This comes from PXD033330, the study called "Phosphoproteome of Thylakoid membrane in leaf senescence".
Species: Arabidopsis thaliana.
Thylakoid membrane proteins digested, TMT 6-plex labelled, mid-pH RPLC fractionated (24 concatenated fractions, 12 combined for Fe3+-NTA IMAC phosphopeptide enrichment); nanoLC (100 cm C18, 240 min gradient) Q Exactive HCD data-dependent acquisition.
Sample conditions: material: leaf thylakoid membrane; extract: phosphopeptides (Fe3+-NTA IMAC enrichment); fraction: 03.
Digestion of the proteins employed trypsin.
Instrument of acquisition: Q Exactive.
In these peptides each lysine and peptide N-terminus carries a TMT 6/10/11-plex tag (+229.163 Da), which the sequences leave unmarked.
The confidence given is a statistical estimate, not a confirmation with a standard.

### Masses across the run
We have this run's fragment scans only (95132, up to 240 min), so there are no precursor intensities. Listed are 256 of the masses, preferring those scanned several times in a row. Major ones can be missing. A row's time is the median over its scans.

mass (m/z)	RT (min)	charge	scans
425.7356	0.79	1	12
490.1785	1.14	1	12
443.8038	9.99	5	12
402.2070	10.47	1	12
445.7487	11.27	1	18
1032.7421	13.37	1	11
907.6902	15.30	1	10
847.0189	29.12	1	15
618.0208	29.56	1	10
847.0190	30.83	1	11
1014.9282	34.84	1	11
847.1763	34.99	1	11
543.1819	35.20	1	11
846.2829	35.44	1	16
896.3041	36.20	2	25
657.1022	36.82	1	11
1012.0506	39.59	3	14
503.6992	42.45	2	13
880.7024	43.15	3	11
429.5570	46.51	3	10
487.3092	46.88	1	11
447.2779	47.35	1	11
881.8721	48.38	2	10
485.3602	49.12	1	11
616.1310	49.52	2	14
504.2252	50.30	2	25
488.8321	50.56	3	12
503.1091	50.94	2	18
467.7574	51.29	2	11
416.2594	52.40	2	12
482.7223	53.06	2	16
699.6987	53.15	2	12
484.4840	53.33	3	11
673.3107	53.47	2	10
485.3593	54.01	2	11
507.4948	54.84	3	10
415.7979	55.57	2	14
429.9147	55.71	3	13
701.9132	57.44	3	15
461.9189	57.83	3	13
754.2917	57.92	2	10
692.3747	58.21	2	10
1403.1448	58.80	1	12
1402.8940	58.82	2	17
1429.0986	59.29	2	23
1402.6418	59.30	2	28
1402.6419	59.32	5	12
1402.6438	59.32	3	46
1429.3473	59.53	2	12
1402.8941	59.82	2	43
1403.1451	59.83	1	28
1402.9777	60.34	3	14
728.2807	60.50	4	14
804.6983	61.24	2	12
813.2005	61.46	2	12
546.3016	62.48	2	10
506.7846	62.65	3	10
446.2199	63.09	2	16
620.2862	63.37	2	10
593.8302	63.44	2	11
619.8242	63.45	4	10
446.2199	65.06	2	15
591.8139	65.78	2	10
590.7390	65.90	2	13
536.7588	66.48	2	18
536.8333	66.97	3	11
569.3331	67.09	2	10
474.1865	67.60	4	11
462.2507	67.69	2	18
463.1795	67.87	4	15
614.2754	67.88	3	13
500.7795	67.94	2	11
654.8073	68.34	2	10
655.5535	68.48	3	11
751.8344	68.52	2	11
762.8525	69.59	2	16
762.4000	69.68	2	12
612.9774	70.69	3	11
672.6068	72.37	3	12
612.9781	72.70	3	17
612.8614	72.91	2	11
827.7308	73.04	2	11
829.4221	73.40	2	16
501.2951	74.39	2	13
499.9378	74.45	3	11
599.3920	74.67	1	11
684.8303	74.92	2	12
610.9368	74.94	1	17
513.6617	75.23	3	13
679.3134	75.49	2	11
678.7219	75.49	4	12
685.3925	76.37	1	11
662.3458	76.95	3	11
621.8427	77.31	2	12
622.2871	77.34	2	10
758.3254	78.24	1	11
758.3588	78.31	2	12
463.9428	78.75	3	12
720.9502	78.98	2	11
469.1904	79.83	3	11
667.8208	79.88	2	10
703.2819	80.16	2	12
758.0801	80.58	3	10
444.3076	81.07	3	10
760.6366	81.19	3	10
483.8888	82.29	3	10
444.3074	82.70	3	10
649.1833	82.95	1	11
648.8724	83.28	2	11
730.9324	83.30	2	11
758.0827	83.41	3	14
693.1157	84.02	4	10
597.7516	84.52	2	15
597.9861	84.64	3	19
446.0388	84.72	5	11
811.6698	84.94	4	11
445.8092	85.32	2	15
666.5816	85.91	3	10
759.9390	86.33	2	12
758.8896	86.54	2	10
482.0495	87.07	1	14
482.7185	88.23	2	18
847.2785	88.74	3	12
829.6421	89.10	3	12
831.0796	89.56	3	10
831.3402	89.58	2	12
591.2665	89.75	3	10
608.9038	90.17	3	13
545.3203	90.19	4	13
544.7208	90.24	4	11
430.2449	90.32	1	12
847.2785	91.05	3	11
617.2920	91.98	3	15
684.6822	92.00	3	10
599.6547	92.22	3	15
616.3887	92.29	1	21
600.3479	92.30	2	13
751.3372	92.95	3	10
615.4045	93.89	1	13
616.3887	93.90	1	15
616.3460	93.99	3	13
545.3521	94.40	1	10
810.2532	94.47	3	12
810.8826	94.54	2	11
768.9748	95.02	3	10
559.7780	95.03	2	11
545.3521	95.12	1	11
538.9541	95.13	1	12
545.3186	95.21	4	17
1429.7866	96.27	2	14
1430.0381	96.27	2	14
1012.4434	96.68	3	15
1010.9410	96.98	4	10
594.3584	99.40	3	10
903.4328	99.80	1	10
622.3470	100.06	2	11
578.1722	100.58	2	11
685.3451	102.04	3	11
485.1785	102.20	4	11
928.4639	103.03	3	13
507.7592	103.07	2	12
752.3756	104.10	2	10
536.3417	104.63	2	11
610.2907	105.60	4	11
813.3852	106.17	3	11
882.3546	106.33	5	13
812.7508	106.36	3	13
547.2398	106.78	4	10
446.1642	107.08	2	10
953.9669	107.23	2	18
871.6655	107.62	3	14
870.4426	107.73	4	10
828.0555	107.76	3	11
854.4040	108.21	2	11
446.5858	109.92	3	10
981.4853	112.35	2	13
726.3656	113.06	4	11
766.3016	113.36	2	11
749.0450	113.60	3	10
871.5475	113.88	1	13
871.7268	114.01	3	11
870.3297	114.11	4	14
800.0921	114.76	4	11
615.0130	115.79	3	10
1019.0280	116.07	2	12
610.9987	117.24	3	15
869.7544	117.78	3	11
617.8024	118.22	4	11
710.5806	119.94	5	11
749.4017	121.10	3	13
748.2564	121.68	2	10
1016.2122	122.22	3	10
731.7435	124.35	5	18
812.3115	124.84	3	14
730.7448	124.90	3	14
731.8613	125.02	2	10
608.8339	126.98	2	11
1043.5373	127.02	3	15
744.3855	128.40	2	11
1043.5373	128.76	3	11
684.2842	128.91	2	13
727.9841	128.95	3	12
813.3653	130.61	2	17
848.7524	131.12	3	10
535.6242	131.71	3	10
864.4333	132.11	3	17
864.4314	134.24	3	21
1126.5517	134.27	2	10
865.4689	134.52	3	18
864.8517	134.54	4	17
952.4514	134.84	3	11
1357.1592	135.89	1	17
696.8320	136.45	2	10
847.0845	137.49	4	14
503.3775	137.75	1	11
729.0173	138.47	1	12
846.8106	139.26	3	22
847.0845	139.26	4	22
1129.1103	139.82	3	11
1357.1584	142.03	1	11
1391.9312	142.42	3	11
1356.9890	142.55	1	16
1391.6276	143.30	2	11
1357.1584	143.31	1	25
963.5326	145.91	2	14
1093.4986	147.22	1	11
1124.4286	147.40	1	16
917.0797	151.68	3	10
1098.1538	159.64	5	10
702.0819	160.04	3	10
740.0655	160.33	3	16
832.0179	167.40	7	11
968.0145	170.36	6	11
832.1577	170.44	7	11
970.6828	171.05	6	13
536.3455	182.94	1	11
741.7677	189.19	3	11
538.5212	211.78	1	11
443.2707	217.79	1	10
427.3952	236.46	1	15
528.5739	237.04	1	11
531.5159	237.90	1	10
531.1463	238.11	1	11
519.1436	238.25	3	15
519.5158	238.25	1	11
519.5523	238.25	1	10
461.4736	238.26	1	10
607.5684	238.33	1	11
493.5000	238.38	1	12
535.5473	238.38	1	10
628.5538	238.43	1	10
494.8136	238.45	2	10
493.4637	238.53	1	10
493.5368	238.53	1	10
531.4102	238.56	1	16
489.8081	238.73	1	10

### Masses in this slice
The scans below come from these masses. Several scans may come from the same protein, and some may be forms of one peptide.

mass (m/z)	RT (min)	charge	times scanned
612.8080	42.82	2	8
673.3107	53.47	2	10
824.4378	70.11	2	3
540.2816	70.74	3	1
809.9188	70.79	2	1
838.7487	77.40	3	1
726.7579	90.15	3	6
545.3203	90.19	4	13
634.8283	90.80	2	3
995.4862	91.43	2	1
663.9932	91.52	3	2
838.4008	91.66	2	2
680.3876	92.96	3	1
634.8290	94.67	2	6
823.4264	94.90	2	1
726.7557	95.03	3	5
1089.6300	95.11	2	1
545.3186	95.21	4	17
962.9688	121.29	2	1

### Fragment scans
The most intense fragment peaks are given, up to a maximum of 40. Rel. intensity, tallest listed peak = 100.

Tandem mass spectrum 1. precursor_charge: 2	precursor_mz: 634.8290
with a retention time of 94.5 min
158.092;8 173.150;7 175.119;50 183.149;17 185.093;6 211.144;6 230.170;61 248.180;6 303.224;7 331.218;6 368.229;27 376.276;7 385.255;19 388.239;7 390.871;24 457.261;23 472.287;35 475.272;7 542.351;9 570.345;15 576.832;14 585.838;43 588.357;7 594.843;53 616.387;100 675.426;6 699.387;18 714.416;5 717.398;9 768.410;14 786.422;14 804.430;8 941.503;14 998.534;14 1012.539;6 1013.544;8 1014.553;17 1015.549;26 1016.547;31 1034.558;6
Top hit: TGS[Phospho]LESPLR, fair / TGSLES[Phospho]PLR, speculative
The doubt is over which residue is modified.
Peak assignments (first sequence): 158.092 y1-NH3, 175.119 y1, 230.170 cleaved tag, 303.224 a1, 331.218 b1, 368.229 y3-NH3, 385.255 y3, 388.239 b2, 457.261 b3-H3PO4, 472.287 y4, 570.345 b4-H3PO4, 585.838 p-H3PO4^2, 699.387 b5-H3PO4, 714.416 y6, 786.422 b6-H3PO4

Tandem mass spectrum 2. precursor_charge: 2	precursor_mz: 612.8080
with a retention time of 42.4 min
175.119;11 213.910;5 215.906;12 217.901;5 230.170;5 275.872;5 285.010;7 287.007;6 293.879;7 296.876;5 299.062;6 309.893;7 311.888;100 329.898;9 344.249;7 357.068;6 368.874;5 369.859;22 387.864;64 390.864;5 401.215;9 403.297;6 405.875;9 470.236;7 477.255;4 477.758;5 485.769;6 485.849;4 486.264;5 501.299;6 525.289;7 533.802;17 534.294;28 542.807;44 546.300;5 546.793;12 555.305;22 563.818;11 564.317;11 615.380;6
Top hit: RDRS[Phospho]PER, good
Peak assignments: 175.119 y1, 230.170 cleaved tag, 401.215 y3, 470.236 y4-H3PO4, 501.299 b2, 563.818 p-H3PO4^2, 564.317 p-H3PO4^2 iso1

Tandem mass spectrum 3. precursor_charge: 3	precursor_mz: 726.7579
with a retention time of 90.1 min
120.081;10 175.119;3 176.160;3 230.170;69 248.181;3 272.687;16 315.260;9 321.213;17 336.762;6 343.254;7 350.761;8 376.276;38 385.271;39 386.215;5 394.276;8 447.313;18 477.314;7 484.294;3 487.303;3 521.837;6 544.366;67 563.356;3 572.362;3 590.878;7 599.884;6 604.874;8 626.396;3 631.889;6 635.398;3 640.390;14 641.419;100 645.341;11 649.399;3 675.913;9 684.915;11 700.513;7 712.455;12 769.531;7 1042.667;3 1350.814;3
Top hit: IKSPSAT[Phospho]TAAAPPAK, tentative / IKSPSATT[Phospho]AAAPPAK, speculative / IKS[Phospho]PSATTAAAPPAK, speculative
The doubt is over which residue is modified.
Peak assignments (first sequence): 230.170 cleaved tag, 272.687 y3^2, 315.260 a1, 321.213 y4^2, 343.254 b1, 350.761 b2^2, 376.276 y1, 385.271 b3-H2O^2, 394.276 b3^2, 447.313 y2, 477.314 b5-H2O^2, 521.837 b6^2, 544.366 y3, 563.356 b7-H3PO4^2, 641.419 y4, 649.399 b9-H3PO4^2, 684.915 b10-H3PO4^2, 700.513 b2, 712.455 y5, 769.531 b3-H2O, 1042.667 b6

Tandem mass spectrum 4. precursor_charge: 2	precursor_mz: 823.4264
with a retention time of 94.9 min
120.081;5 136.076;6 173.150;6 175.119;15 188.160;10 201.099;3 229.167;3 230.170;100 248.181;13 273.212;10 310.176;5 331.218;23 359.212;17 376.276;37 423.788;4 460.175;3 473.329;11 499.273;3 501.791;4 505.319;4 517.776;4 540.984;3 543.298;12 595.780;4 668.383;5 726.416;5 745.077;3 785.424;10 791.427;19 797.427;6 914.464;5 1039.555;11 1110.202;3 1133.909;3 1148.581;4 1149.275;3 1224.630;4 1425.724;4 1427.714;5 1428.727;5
Top hit: EM[Oxidation]TLEEYEK, firm
Peak assignments: 136.076 immonium Y, 230.170 cleaved tag, 331.218 a1, 359.212 b1, 376.276 y1, 505.319 y2, 543.298 b3-CH4SO, 668.383 y3, 785.424 b5-CH4SO, 791.427 p-CH4SO^2, 797.427 y4, 914.464 b6-CH4SO, 1039.555 y6

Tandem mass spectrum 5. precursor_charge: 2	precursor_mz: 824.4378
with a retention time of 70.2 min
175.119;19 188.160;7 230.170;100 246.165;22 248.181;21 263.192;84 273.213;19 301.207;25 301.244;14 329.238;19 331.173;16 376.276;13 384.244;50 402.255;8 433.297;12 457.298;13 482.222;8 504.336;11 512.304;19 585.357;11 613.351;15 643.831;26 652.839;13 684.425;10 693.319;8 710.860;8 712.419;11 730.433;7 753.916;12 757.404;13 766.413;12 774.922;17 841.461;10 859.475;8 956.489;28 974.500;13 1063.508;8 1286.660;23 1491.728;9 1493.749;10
Top hit: VQQGDEEEAGK, firm
Peak assignments: 230.170 cleaved tag, 301.244 a1, 329.238 b1, 376.276 y1, 433.297 y2, 457.298 b2, 504.336 y3, 585.357 b3, 757.404 b5, 1063.508 y8

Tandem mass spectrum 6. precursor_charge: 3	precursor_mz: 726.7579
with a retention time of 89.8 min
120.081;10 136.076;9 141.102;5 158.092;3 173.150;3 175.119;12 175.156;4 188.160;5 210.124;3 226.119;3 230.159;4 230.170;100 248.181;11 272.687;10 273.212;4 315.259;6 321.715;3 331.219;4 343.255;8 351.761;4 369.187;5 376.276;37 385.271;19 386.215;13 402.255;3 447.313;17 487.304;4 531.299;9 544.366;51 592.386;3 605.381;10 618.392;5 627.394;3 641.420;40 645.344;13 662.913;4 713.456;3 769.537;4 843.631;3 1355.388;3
Top hit: IKS[Phospho]PSATTAAAPPAK, good
Peak assignments: 230.170 cleaved tag, 272.687 y3^2, 315.259 a1, 343.255 b1, 376.276 y1, 385.271 b3-H3PO4^2, 447.313 y2, 544.366 y3, 641.420 y4, 769.537 b3-H3PO4

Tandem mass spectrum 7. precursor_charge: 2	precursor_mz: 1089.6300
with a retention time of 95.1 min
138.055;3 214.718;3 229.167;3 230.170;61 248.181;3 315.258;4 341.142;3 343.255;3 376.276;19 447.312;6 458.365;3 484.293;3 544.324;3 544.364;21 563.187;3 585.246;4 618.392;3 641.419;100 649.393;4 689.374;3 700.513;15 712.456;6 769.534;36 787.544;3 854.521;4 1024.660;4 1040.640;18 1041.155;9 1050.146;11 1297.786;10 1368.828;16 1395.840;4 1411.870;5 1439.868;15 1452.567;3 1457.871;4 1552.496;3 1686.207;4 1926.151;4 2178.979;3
Top hit: IKSPS[Phospho]ATTAAAPPAK, tentative / IKSPSAT[Phospho]TAAAPPAK, speculative / IKSPSATT[Phospho]AAAPPAK, speculative / IKS[Phospho]PSATTAAAPPAK, speculative
The doubt is over which residue is modified.
Peak assignments (first sequence): 230.170 cleaved tag, 315.258 a1, 343.255 b1, 376.276 y1, 447.312 y2, 544.364 y3, 641.419 y4, 649.393 b9-H3PO4^2, 689.374 b9-H2O^2, 700.513 b2, 712.456 y5, 769.534 b3-H2O, 787.544 b3, 1024.660 b6-H3PO4, 1040.640 p-H3PO4^2, 1297.786 b9-H3PO4, 1368.828 b10-H3PO4, 1439.868 b11-H3PO4

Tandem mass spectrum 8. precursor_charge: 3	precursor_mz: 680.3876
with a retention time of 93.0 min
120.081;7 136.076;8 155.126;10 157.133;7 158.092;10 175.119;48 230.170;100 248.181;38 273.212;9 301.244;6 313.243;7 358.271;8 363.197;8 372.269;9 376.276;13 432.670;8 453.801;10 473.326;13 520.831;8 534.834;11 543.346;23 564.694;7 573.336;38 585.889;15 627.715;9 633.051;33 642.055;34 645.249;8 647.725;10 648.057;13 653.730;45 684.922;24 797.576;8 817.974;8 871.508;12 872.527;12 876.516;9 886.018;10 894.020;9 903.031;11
Top hit: RKPSASITS[Phospho]PLSTR, good
Peak assignments: 158.092 y1-NH3, 175.119 y1, 230.170 cleaved tag, 363.197 y3, 372.269 b2^2, 534.834 b6-NH3^2, 543.346 b6^2, 573.336 y5, 647.725 p-H3PO4^3, 648.057 p-H3PO4^3 iso1, 684.922 b9-H3PO4^2

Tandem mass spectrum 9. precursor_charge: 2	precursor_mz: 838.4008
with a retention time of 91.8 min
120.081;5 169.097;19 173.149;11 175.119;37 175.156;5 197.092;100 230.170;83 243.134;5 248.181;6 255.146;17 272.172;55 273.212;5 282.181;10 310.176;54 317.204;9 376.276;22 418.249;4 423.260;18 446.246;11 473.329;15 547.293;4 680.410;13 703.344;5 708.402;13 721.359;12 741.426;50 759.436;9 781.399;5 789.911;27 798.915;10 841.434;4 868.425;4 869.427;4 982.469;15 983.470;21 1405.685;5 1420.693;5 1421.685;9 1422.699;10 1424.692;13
Top hit: SETSSFNLQT[Phospho]PR, firm
Peak assignments: 120.081 immonium F, 175.119 y1, 230.170 cleaved tag, 255.146 y2-NH3, 272.172 y2, 317.204 b1, 418.249 a2, 446.246 b2, 547.293 b3, 703.344 b5-H2O, 721.359 b5, 868.425 b6, 869.427 b6 iso1, 982.469 b7

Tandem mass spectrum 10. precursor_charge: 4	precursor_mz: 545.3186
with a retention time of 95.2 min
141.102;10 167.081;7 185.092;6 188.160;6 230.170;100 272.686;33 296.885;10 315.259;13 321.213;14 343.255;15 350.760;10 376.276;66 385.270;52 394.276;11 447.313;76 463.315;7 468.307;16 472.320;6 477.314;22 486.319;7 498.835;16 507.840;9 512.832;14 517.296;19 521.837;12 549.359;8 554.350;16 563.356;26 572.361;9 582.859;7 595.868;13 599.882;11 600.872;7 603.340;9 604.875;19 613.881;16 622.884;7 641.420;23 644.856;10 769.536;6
Same neutral mass as scan 6, at another charge, but 5 min later. Recurring here: that scan's b1, y1, y2, y3^2 and y4.
Top hit: IKS[Phospho]PSATTAAAPPAK, fair / IKSPS[Phospho]ATTAAAPPAK, speculative / IKSPSAT[Phospho]TAAAPPAK, speculative / IKSPSATT[Phospho]AAAPPAK, speculative
The doubt is over which residue is modified.
Peak assignments (first sequence): 167.081 internal-PS-H2O, 185.092 internal-PS, 230.170 cleaved tag, 272.686 y3^2, 315.259 a1, 321.213 y4^2, 343.255 b1, 350.760 b2^2, 376.276 y1, 385.270 b3-H3PO4^2, 447.313 y2, 477.314 b5-H3PO4^2, 512.832 b6-H3PO4^2, 517.296 b5-H2O^2, 563.356 b7-H3PO4^2, 603.340 b7-H2O^2, 613.881 b8-H3PO4^2, 641.420 y4, 769.536 b3-H3PO4

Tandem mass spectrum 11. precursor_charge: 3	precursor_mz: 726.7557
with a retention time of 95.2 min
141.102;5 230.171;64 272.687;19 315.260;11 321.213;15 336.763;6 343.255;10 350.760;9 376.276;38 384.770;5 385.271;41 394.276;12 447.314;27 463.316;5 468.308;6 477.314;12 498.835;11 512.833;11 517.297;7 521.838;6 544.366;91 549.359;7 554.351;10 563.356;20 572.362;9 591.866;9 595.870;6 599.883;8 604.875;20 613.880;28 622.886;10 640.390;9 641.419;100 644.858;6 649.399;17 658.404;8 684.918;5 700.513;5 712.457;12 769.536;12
Same precursor as scan 6, but 5 min later. Recurring here: scan 6's b1, y1, y2, y3, y3^2 and y4.
Top hit: IKS[Phospho]PSATTAAAPPAK, good / IKSPS[Phospho]ATTAAAPPAK, speculative
The doubt is over which residue is modified.
Peak assignments (first sequence): 230.171 cleaved tag, 272.687 y3^2, 315.260 a1, 321.213 y4^2, 343.255 b1, 350.760 b2^2, 376.276 y1, 385.271 b3-H3PO4^2, 447.314 y2, 477.314 b5-H3PO4^2, 512.833 b6-H3PO4^2, 517.297 b5-H2O^2, 544.366 y3, 563.356 b7-H3PO4^2, 613.880 b8-H3PO4^2, 641.419 y4, 649.399 b9-H3PO4^2, 684.918 b10-H3PO4^2, 700.513 b2, 712.457 y5, 769.536 b3-H3PO4

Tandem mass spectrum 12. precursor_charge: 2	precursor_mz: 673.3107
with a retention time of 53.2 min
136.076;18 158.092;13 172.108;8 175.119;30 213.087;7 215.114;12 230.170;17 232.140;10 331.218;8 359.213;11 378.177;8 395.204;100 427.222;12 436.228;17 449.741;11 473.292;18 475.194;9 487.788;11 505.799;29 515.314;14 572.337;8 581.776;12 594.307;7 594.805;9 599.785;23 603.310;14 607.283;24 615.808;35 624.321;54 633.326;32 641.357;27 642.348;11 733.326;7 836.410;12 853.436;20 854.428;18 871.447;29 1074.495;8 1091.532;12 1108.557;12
Top hit: ERGS[Phospho]PDYGR, firm
Peak assignments: 136.076 immonium Y, 158.092 y1-NH3, 175.119 y1, 213.087 internal-PD, 215.114 y2-NH3, 230.170 cleaved tag, 232.140 y2, 331.218 a1, 359.213 b1, 378.177 y3-NH3, 395.204 y3, 427.222 b6-H3PO4^2, 515.314 b2, 572.337 b3, 607.283 y5, 624.321 p-H3PO4^2, 641.357 b4-H3PO4, 733.326 y7-H3PO4, 853.436 b6-H3PO4

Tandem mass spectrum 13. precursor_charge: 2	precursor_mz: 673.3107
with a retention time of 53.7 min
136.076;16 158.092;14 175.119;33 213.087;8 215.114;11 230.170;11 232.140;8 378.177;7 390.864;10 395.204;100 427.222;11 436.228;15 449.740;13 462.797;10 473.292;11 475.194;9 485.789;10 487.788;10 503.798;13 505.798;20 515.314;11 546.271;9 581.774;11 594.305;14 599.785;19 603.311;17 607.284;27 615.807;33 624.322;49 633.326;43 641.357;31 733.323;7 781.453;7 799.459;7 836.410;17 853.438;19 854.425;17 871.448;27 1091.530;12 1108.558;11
The same precursor as scan 12 and at about the same time. Recurring here: that scan's b2, y1, y2, y3 and y5.
Top hit: ERGS[Phospho]PDYGR, firm
Peak assignments: 136.076 immonium Y, 158.092 y1-NH3, 175.119 y1, 213.087 internal-PD, 215.114 y2-NH3, 230.170 cleaved tag, 232.140 y2, 378.177 y3-NH3, 395.204 y3, 427.222 b6-H3PO4^2, 515.314 b2, 607.284 y5, 624.322 p-H3PO4^2, 641.357 b4-H3PO4, 733.323 y7-H3PO4, 853.438 b6-H3PO4

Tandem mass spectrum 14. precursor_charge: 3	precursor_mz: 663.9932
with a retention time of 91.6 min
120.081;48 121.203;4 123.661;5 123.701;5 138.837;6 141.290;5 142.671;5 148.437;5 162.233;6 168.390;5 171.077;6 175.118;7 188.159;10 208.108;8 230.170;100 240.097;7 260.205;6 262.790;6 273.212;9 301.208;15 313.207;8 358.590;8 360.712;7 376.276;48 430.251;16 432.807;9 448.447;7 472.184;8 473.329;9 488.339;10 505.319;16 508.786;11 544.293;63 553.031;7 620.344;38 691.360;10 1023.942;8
Top hit: AENFSQSS[Phospho]PIDEK, tentative / AENFS[Phospho]QSSPIDEK, speculative / AENFSQS[Phospho]SPIDEK, speculative
The doubt is over which residue is modified.
Peak assignments (first sequence): 120.081 immonium F, 230.170 cleaved tag, 273.212 a1, 301.208 b1, 376.276 y1, 430.251 b2, 505.319 y2, 544.293 b3, 620.344 y3, 691.360 b4

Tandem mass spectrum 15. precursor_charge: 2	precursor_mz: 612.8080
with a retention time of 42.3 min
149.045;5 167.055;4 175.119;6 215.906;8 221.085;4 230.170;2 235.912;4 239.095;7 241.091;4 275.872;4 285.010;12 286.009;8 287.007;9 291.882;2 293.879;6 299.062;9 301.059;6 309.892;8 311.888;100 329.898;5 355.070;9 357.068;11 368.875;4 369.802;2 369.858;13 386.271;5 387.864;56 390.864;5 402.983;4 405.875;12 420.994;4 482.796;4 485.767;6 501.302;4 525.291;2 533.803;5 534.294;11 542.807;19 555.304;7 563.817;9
Top hit: RDRS[Phospho]PER, good
Peak assignments: 175.119 y1, 230.170 cleaved tag, 386.271 b1, 501.302 b2, 563.817 p-H3PO4^2

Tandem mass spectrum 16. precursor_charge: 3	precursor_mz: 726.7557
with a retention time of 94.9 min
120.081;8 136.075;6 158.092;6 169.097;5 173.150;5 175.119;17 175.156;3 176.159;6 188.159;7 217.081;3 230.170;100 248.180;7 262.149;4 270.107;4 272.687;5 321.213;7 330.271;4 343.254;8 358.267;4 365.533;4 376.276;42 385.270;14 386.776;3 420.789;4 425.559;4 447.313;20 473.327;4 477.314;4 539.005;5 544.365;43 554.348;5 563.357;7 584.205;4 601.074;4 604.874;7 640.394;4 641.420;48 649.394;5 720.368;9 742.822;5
The same precursor as scan 11 and at about the same time. Recurring here: scan 11's b1, y1, y2, y3, y3^2, y4 and y4^2.
Top hit: IKS[Phospho]PSATTAAAPPAK, good
Peak assignments: 169.097 internal-AP, 230.170 cleaved tag, 272.687 y3^2, 321.213 y4^2, 343.254 b1, 358.267 y1-H2O, 376.276 y1, 385.270 b3-H3PO4^2, 447.313 y2, 477.314 b5-H3PO4^2, 544.365 y3, 563.357 b7-H3PO4^2, 641.420 y4, 649.394 b9-H3PO4^2

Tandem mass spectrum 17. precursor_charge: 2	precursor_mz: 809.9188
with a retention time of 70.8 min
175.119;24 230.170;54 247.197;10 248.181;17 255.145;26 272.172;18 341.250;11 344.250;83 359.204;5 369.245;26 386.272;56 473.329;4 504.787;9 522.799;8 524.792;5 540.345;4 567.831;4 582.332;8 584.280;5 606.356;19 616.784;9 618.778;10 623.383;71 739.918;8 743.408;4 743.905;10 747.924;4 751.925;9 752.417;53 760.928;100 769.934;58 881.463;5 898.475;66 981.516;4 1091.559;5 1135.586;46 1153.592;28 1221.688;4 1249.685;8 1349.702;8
Top hit: RPGT[Phospho]PSLNQSPR, firm
Peak assignments: 175.119 y1, 230.170 cleaved tag, 255.145 y2-NH3, 272.172 y2, 359.204 y3, 386.272 b1, 540.345 b3, 584.280 y5-NH3, 623.383 b4-H3PO4, 760.928 p-H3PO4^2, 898.475 y8, 981.516 y9-H3PO4, 1135.586 y11-H3PO4, 1249.685 b10-H3PO4

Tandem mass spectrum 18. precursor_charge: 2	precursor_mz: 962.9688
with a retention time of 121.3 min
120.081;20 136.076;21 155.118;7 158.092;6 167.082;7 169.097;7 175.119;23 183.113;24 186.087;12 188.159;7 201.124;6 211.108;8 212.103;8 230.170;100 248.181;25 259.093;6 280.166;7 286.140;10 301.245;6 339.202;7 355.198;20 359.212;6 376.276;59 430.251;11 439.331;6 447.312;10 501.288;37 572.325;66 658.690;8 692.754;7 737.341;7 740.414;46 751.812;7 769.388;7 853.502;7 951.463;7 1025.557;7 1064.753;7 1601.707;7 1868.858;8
Top hit: EAAAPAIGDT[Phospho]AQFPSLG, tentative / EAAAPAIGDTAQFPS[Phospho]LG, speculative
The doubt is over which residue is modified.
Peak assignments (first sequence): 120.081 immonium F, 230.170 cleaved tag, 286.140 internal-IGD, 339.202 internal-PAIG, 355.198 y4-H2O, 359.212 b1, 430.251 b2, 501.288 b3, 572.325 b4, 740.414 b6, 853.502 b7, 1025.557 b9

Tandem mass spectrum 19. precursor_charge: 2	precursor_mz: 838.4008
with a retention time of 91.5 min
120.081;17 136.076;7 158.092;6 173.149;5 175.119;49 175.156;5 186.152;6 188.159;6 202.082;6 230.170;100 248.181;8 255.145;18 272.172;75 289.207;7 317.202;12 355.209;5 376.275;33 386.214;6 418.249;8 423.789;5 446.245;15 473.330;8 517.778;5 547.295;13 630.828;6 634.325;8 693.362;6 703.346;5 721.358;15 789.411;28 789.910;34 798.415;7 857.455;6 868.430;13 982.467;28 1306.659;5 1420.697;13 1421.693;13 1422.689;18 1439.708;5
The same precursor as scan 9 and at about the same time. Recurring here: that scan's b1, b2, b3, b5, b6, b7, y1 and y2.
Top hit: SETSSFNLQT[Phospho]PR, firm
Peak assignments: 120.081 immonium F, 158.092 y1-NH3, 175.119 y1, 230.170 cleaved tag, 255.145 y2-NH3, 272.172 y2, 289.207 a1, 317.202 b1, 355.209 y3-H3PO4, 418.249 a2, 446.245 b2, 547.295 b3, 634.325 b4, 693.362 a5, 703.346 b5-H2O, 721.358 b5, 789.411 p-H3PO4^2, 789.910 p-H3PO4^2 iso1, 868.430 b6, 982.467 b7, 1306.659 b10-H3PO4

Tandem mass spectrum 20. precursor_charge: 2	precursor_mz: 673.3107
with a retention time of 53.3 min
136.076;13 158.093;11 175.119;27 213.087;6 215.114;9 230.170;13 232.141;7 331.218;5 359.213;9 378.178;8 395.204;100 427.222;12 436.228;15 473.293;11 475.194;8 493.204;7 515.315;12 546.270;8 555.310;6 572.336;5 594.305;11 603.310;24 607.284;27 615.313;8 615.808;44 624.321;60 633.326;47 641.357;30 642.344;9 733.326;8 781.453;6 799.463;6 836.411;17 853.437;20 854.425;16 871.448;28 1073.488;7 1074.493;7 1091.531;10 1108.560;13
The same precursor as scan 12 and at about the same time. Recurring here: that scan's b1, b2, b3, y1, y2, y3 and y5.
Top hit: ERGS[Phospho]PDYGR, firm
Peak assignments: 136.076 immonium Y, 158.093 y1-NH3, 175.119 y1, 213.087 internal-PD, 215.114 y2-NH3, 230.170 cleaved tag, 232.141 y2, 331.218 a1, 359.213 b1, 378.178 y3-NH3, 395.204 y3, 427.222 b6-H3PO4^2, 493.204 y4-NH3, 515.315 b2, 555.310 b3-NH3, 572.336 b3, 607.284 y5, 624.321 p-H3PO4^2, 641.357 b4-H3PO4, 733.326 y7-H3PO4, 853.437 b6-H3PO4

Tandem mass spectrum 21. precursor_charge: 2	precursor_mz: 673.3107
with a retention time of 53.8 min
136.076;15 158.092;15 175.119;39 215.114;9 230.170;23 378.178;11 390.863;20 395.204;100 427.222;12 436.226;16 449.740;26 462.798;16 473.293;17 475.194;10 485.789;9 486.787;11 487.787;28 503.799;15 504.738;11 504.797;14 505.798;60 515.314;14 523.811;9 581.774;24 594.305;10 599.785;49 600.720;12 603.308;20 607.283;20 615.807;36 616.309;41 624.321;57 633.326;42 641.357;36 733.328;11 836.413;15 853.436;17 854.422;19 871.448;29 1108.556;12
The same precursor as scan 12. The peaks in common include scan 12's b2, y1, y3 and y5.
Top hit: ERGS[Phospho]PDYGR, firm
Peak assignments: 136.076 immonium Y, 158.092 y1-NH3, 175.119 y1, 215.114 y2-NH3, 230.170 cleaved tag, 378.178 y3-NH3, 395.204 y3, 427.222 b6-H3PO4^2, 515.314 b2, 607.283 y5, 624.321 p-H3PO4^2, 641.357 b4-H3PO4, 733.328 y7-H3PO4, 853.436 b6-H3PO4

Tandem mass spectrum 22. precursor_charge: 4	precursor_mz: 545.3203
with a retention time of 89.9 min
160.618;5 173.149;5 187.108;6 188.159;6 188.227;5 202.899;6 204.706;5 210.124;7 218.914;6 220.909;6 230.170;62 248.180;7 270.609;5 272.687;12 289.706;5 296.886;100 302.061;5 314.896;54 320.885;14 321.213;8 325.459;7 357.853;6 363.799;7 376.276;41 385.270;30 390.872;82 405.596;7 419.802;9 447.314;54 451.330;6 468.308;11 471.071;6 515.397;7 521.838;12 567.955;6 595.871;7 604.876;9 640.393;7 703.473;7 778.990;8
The same neutral mass as scan 6, in a different charge state and at about the same time. Shared peaks include that scan's y1, y2 and y3^2.
Top hit: IKS[Phospho]PSATTAAAPPAK, fair
Peak assignments: 230.170 cleaved tag, 272.687 y3^2, 321.213 y4^2, 376.276 y1, 385.270 b3-H3PO4^2, 447.314 y2

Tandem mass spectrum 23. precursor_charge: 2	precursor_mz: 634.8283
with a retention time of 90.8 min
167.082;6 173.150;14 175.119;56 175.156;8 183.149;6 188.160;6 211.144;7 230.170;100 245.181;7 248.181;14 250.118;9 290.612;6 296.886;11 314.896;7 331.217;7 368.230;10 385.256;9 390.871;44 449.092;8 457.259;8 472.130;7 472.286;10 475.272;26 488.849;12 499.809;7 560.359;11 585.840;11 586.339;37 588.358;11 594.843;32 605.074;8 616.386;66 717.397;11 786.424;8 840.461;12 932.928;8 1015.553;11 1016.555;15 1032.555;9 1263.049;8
Top hit: TGSLES[Phospho]PLR, firm
Peak assignments: 175.119 y1, 230.170 cleaved tag, 331.217 b1, 368.230 y3-NH3, 385.256 y3, 457.259 b3-H2O, 475.272 b3, 560.359 a4, 585.840 p-H3PO4^2, 588.358 b4, 717.397 b5, 786.424 b6-H3PO4, 840.461 y8-H3PO4

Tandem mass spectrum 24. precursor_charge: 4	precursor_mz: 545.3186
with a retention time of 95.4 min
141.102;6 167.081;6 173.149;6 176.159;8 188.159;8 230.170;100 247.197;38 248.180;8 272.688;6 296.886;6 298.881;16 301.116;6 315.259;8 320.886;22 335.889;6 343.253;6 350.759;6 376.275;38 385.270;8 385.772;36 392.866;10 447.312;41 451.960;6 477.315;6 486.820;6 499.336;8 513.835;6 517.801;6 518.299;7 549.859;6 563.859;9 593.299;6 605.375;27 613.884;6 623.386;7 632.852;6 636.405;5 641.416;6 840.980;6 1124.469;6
Same neutral mass as scan 11, in a different charge state and at about the same time. Shared peaks include scan 11's b1, b2^2, y1, y2, y3^2 and y4.
Top hit: IKS[Phospho]PSATTAAAPPAK, good
Peak assignments: 230.170 cleaved tag, 272.688 y3^2, 315.259 a1, 343.253 b1, 350.759 b2^2, 376.275 y1, 385.270 b3-H3PO4^2, 447.312 y2, 477.315 b5-H3PO4^2, 613.884 b8-H3PO4^2, 641.416 y4

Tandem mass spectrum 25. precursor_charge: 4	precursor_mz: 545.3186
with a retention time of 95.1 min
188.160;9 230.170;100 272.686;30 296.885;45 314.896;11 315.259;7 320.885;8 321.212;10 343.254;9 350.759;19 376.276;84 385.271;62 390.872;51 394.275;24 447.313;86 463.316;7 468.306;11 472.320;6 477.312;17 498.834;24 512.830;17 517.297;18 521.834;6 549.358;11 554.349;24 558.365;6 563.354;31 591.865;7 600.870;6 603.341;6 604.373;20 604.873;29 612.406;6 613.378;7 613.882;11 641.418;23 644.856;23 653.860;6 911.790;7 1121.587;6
Same precursor as scan 24 and at about the same time. Shared peaks include scan 24's b1, b2^2, y1, y2, y3^2 and y4.
Top hit: IKS[Phospho]PSATTAAAPPAK, fair / IKSPS[Phospho]ATTAAAPPAK, speculative
The doubt is over which residue is modified.
Peak assignments (first sequence): 230.170 cleaved tag, 272.686 y3^2, 315.259 a1, 321.212 y4^2, 343.254 b1, 350.759 b2^2, 376.276 y1, 385.271 b3-H3PO4^2, 447.313 y2, 477.312 b5-H3PO4^2, 512.830 b6-H3PO4^2, 517.297 b5-H2O^2, 563.354 b7-H3PO4^2, 603.341 b7-H2O^2, 613.882 b8-H3PO4^2, 641.418 y4, 653.860 b8-H2O^2

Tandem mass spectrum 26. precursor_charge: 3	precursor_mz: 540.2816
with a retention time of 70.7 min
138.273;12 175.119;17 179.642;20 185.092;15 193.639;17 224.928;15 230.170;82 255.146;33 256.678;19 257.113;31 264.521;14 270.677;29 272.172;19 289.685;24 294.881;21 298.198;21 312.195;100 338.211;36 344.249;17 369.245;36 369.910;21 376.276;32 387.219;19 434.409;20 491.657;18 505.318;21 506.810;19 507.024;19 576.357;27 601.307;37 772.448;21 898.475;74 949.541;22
The same neutral mass as scan 17, at another charge and at about the same time. Shared peaks include scan 17's y1, y2 and y8.
Top hit: RPGT[Phospho]PSLNQSPR, firm
Peak assignments: 175.119 y1, 193.639 b1^2, 230.170 cleaved tag, 255.146 y2-NH3, 270.677 b3^2, 272.172 y2, 312.195 b4-H3PO4^2, 601.307 y5, 898.475 y8

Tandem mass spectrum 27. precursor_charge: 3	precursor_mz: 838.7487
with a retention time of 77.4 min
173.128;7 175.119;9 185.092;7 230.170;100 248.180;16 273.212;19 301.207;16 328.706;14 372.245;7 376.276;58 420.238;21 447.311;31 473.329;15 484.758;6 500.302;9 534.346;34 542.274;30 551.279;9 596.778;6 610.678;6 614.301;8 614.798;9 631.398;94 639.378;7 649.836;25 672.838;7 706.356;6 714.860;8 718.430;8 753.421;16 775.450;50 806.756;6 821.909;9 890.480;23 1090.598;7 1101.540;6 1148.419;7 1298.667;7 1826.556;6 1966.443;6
Top hit: AAQRNS[Phospho]EDSGVTVDGSPSAK, firm
Peak assignments: 185.092 internal-SP, 230.170 cleaved tag, 273.212 a1, 301.207 b1, 328.706 b4^2, 372.245 b2, 376.276 y1, 420.238 b6-H3PO4^2, 447.311 y2, 484.758 b7-H3PO4^2, 500.302 b3, 534.346 y3, 542.274 b8-H3PO4^2, 614.301 b10-H3PO4^2, 614.798 b10-H3PO4^2 iso1, 631.398 y4, 639.378 b4-NH3, 718.430 y5, 753.421 b5-NH3, 775.450 y6, 890.480 y7, 1090.598 y9

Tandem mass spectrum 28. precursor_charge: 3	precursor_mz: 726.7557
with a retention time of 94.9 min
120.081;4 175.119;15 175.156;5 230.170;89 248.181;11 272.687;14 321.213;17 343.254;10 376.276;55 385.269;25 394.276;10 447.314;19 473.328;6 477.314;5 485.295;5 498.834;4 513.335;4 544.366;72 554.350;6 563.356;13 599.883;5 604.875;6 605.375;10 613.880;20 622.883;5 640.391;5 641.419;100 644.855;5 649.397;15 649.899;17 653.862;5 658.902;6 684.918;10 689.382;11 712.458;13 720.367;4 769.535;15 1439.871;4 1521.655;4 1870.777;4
Same precursor as scan 11 and at about the same time. Recurring here: scan 11's b1, y1, y2, y3, y3^2, y4, y4^2 and y5.
Top hit: IKS[Phospho]PSATTAAAPPAK, good / IKSPS[Phospho]ATTAAAPPAK, speculative
The doubt is over which residue is modified.
Peak assignments (first sequence): 230.170 cleaved tag, 272.687 y3^2, 321.213 y4^2, 343.254 b1, 376.276 y1, 385.269 b3-H3PO4^2, 447.314 y2, 477.314 b5-H3PO4^2, 544.366 y3, 563.356 b7-H3PO4^2, 613.880 b8-H3PO4^2, 641.419 y4, 649.397 b9-H3PO4^2, 649.899 b9-H3PO4^2 iso1, 653.862 b8-H2O^2, 684.918 b10-H3PO4^2, 689.382 b9-H2O^2, 712.458 y5, 769.535 b3-H3PO4, 1439.871 b11-H3PO4

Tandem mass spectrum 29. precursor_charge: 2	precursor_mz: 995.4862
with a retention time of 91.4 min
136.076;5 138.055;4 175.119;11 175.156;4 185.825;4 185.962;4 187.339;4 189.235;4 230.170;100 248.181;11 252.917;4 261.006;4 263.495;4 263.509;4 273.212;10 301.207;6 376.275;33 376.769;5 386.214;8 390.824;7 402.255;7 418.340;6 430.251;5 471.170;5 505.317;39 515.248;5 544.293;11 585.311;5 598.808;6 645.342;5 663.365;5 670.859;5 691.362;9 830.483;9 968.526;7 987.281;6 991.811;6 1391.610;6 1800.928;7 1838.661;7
Top hit: AENFSQSS[Phospho]PIDEK, fair / AENFS[Phospho]QSSPIDEK, speculative / AENFSQS[Phospho]SPIDEK, speculative
The doubt is over which residue is modified.
Peak assignments (first sequence): 230.170 cleaved tag, 273.212 a1, 301.207 b1, 376.275 y1, 402.255 a2, 430.251 b2, 505.317 y2, 544.293 b3, 663.365 a4, 691.362 b4, 830.483 y5

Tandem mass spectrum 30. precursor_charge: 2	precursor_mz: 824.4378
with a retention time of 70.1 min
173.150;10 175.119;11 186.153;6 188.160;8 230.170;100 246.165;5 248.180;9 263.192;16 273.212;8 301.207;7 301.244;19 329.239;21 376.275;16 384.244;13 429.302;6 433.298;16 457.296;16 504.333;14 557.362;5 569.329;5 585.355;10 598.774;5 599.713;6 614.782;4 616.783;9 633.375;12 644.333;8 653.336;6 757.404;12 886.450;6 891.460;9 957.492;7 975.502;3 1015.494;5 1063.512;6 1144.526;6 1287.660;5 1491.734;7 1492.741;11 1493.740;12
Same precursor as scan 5 and at about the same time. The peaks in common include that scan's b1, b2, b3, b5, y1, y2, y3 and y8.
Top hit: VQQGDEEEAGK, firm
Peak assignments: 230.170 cleaved tag, 301.244 a1, 329.239 b1, 376.275 y1, 429.302 a2, 433.298 y2, 457.296 b2, 504.333 y3, 557.362 a3, 585.355 b3, 633.375 y4, 757.404 b5, 886.450 b6, 891.460 y6, 1015.494 b7, 1063.512 y8, 1144.526 b8

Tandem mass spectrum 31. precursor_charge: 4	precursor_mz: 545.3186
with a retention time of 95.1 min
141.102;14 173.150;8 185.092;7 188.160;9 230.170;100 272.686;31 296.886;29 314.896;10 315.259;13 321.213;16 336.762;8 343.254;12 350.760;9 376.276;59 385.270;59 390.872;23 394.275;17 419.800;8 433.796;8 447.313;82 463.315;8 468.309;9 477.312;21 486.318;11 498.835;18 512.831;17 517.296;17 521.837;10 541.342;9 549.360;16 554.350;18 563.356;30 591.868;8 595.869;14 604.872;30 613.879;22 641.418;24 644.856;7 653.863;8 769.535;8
Same precursor as scan 24 and at about the same time. Shared peaks include scan 24's b1, b2^2, y1, y2, y3^2 and y4.
Top hit: IKS[Phospho]PSATTAAAPPAK, good
Peak assignments: 185.092 internal-PS, 230.170 cleaved tag, 272.686 y3^2, 315.259 a1, 321.213 y4^2, 343.254 b1, 350.760 b2^2, 376.276 y1, 385.270 b3-H3PO4^2, 433.796 b4-H3PO4^2, 447.313 y2, 477.312 b5-H3PO4^2, 512.831 b6-H3PO4^2, 517.296 b5-H2O^2, 563.356 b7-H3PO4^2, 613.879 b8-H3PO4^2, 641.418 y4, 653.863 b8-H2O^2, 769.535 b3-H3PO4

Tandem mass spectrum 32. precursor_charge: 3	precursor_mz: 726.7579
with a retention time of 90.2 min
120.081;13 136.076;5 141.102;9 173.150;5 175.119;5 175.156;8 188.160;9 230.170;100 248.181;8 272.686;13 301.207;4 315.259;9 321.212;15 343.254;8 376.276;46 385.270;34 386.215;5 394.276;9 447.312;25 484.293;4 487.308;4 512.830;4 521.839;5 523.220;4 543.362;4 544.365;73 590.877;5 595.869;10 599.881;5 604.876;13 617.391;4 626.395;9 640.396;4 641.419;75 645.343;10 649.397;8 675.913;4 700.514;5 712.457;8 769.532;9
The same precursor as scan 6 and at about the same time. Recurring here: scan 6's b1, y1, y2, y3, y3^2 and y4.
Top hit: IKS[Phospho]PSATTAAAPPAK, good / IKSPS[Phospho]ATTAAAPPAK, speculative
The doubt is over which residue is modified.
Peak assignments (first sequence): 230.170 cleaved tag, 272.686 y3^2, 315.259 a1, 321.212 y4^2, 343.254 b1, 376.276 y1, 385.270 b3-H3PO4^2, 447.312 y2, 512.830 b6-H3PO4^2, 544.365 y3, 641.419 y4, 649.397 b9-H3PO4^2, 700.514 b2, 712.457 y5, 769.532 b3-H3PO4

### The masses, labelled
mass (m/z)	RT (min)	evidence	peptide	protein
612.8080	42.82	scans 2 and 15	RDRS[Phospho]PER	RS40
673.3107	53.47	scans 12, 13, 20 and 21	ERGS[Phospho]PDYGR	RS40 (or a close relative)
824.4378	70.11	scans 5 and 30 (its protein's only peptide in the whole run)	VQQGDEEEAGK	At4g32390 (rests on one peptide)
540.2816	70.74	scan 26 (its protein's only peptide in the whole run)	RPGT[Phospho]PSLNQSPR	At1g62020 (or a close relative) (rests on one peptide)
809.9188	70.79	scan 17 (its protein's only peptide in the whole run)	RPGT[Phospho]PSLNQSPR	At1g62020 (or a close relative) (rests on one peptide)
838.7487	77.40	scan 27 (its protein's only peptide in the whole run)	AAQRNS[Phospho]EDSGVTVDGSPSAK	FKFBP (rests on one peptide)
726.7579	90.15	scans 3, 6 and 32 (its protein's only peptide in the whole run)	IKS[Phospho]PSATTAAAPPAK (site uncertain)	At1g61730 (rests on one peptide)
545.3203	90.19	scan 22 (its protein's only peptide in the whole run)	IKS[Phospho]PSATTAAAPPAK (uncertain)	At1g61730, if the peptide is right (rests on one peptide)
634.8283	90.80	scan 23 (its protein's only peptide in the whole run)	TGSLES[Phospho]PLR	ICR2 (rests on one peptide)
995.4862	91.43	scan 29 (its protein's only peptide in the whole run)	AENFSQSS[Phospho]PIDEK (site uncertain)	ASHH2 (rests on one peptide)
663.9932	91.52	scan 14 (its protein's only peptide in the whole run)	AENFSQSS[Phospho]PIDEK (site uncertain)	ASHH2 (rests on one peptide)
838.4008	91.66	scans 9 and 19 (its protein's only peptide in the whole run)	SETSSFNLQT[Phospho]PR	PBL19 (rests on one peptide)
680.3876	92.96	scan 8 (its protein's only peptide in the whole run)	RKPSASITS[Phospho]PLSTR	F24K9.12 (rests on one peptide)
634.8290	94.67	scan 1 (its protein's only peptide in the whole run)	TGS[Phospho]LESPLR (site uncertain)	ICR2 (rests on one peptide)
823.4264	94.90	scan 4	EM[Oxidation]TLEEYEK	RGGC (or a close relative)
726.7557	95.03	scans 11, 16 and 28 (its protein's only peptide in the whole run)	IKS[Phospho]PSATTAAAPPAK	At1g61730 (rests on one peptide)
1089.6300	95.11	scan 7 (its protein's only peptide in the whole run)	IKSPS[Phospho]ATTAAAPPAK (site uncertain)	At1g61730 (rests on one peptide)
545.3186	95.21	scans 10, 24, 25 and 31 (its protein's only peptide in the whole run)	IKS[Phospho]PSATTAAAPPAK	At1g61730 (rests on one peptide)
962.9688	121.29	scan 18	EAAAPAIGDT[Phospho]AQFPSLG (site uncertain)	RGGC

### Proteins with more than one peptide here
- Scans 2, 12, 13, 15, 20 and 21: 2 peptides of Serine/arginine-rich splicing factor RS40 (RS40, P92965). These scans cover residues 183-189 and 200-208 of its 350 residues. 1 of the peptides could also come from a close relative.
- Scans 4 and 18: 2 peptides of RGG repeats nuclear RNA binding protein C (RGGC, Q9LVT8). These scans cover residues 230-238 and 341-357 of its 357 residues. 1 of the peptides could also come from a close relative.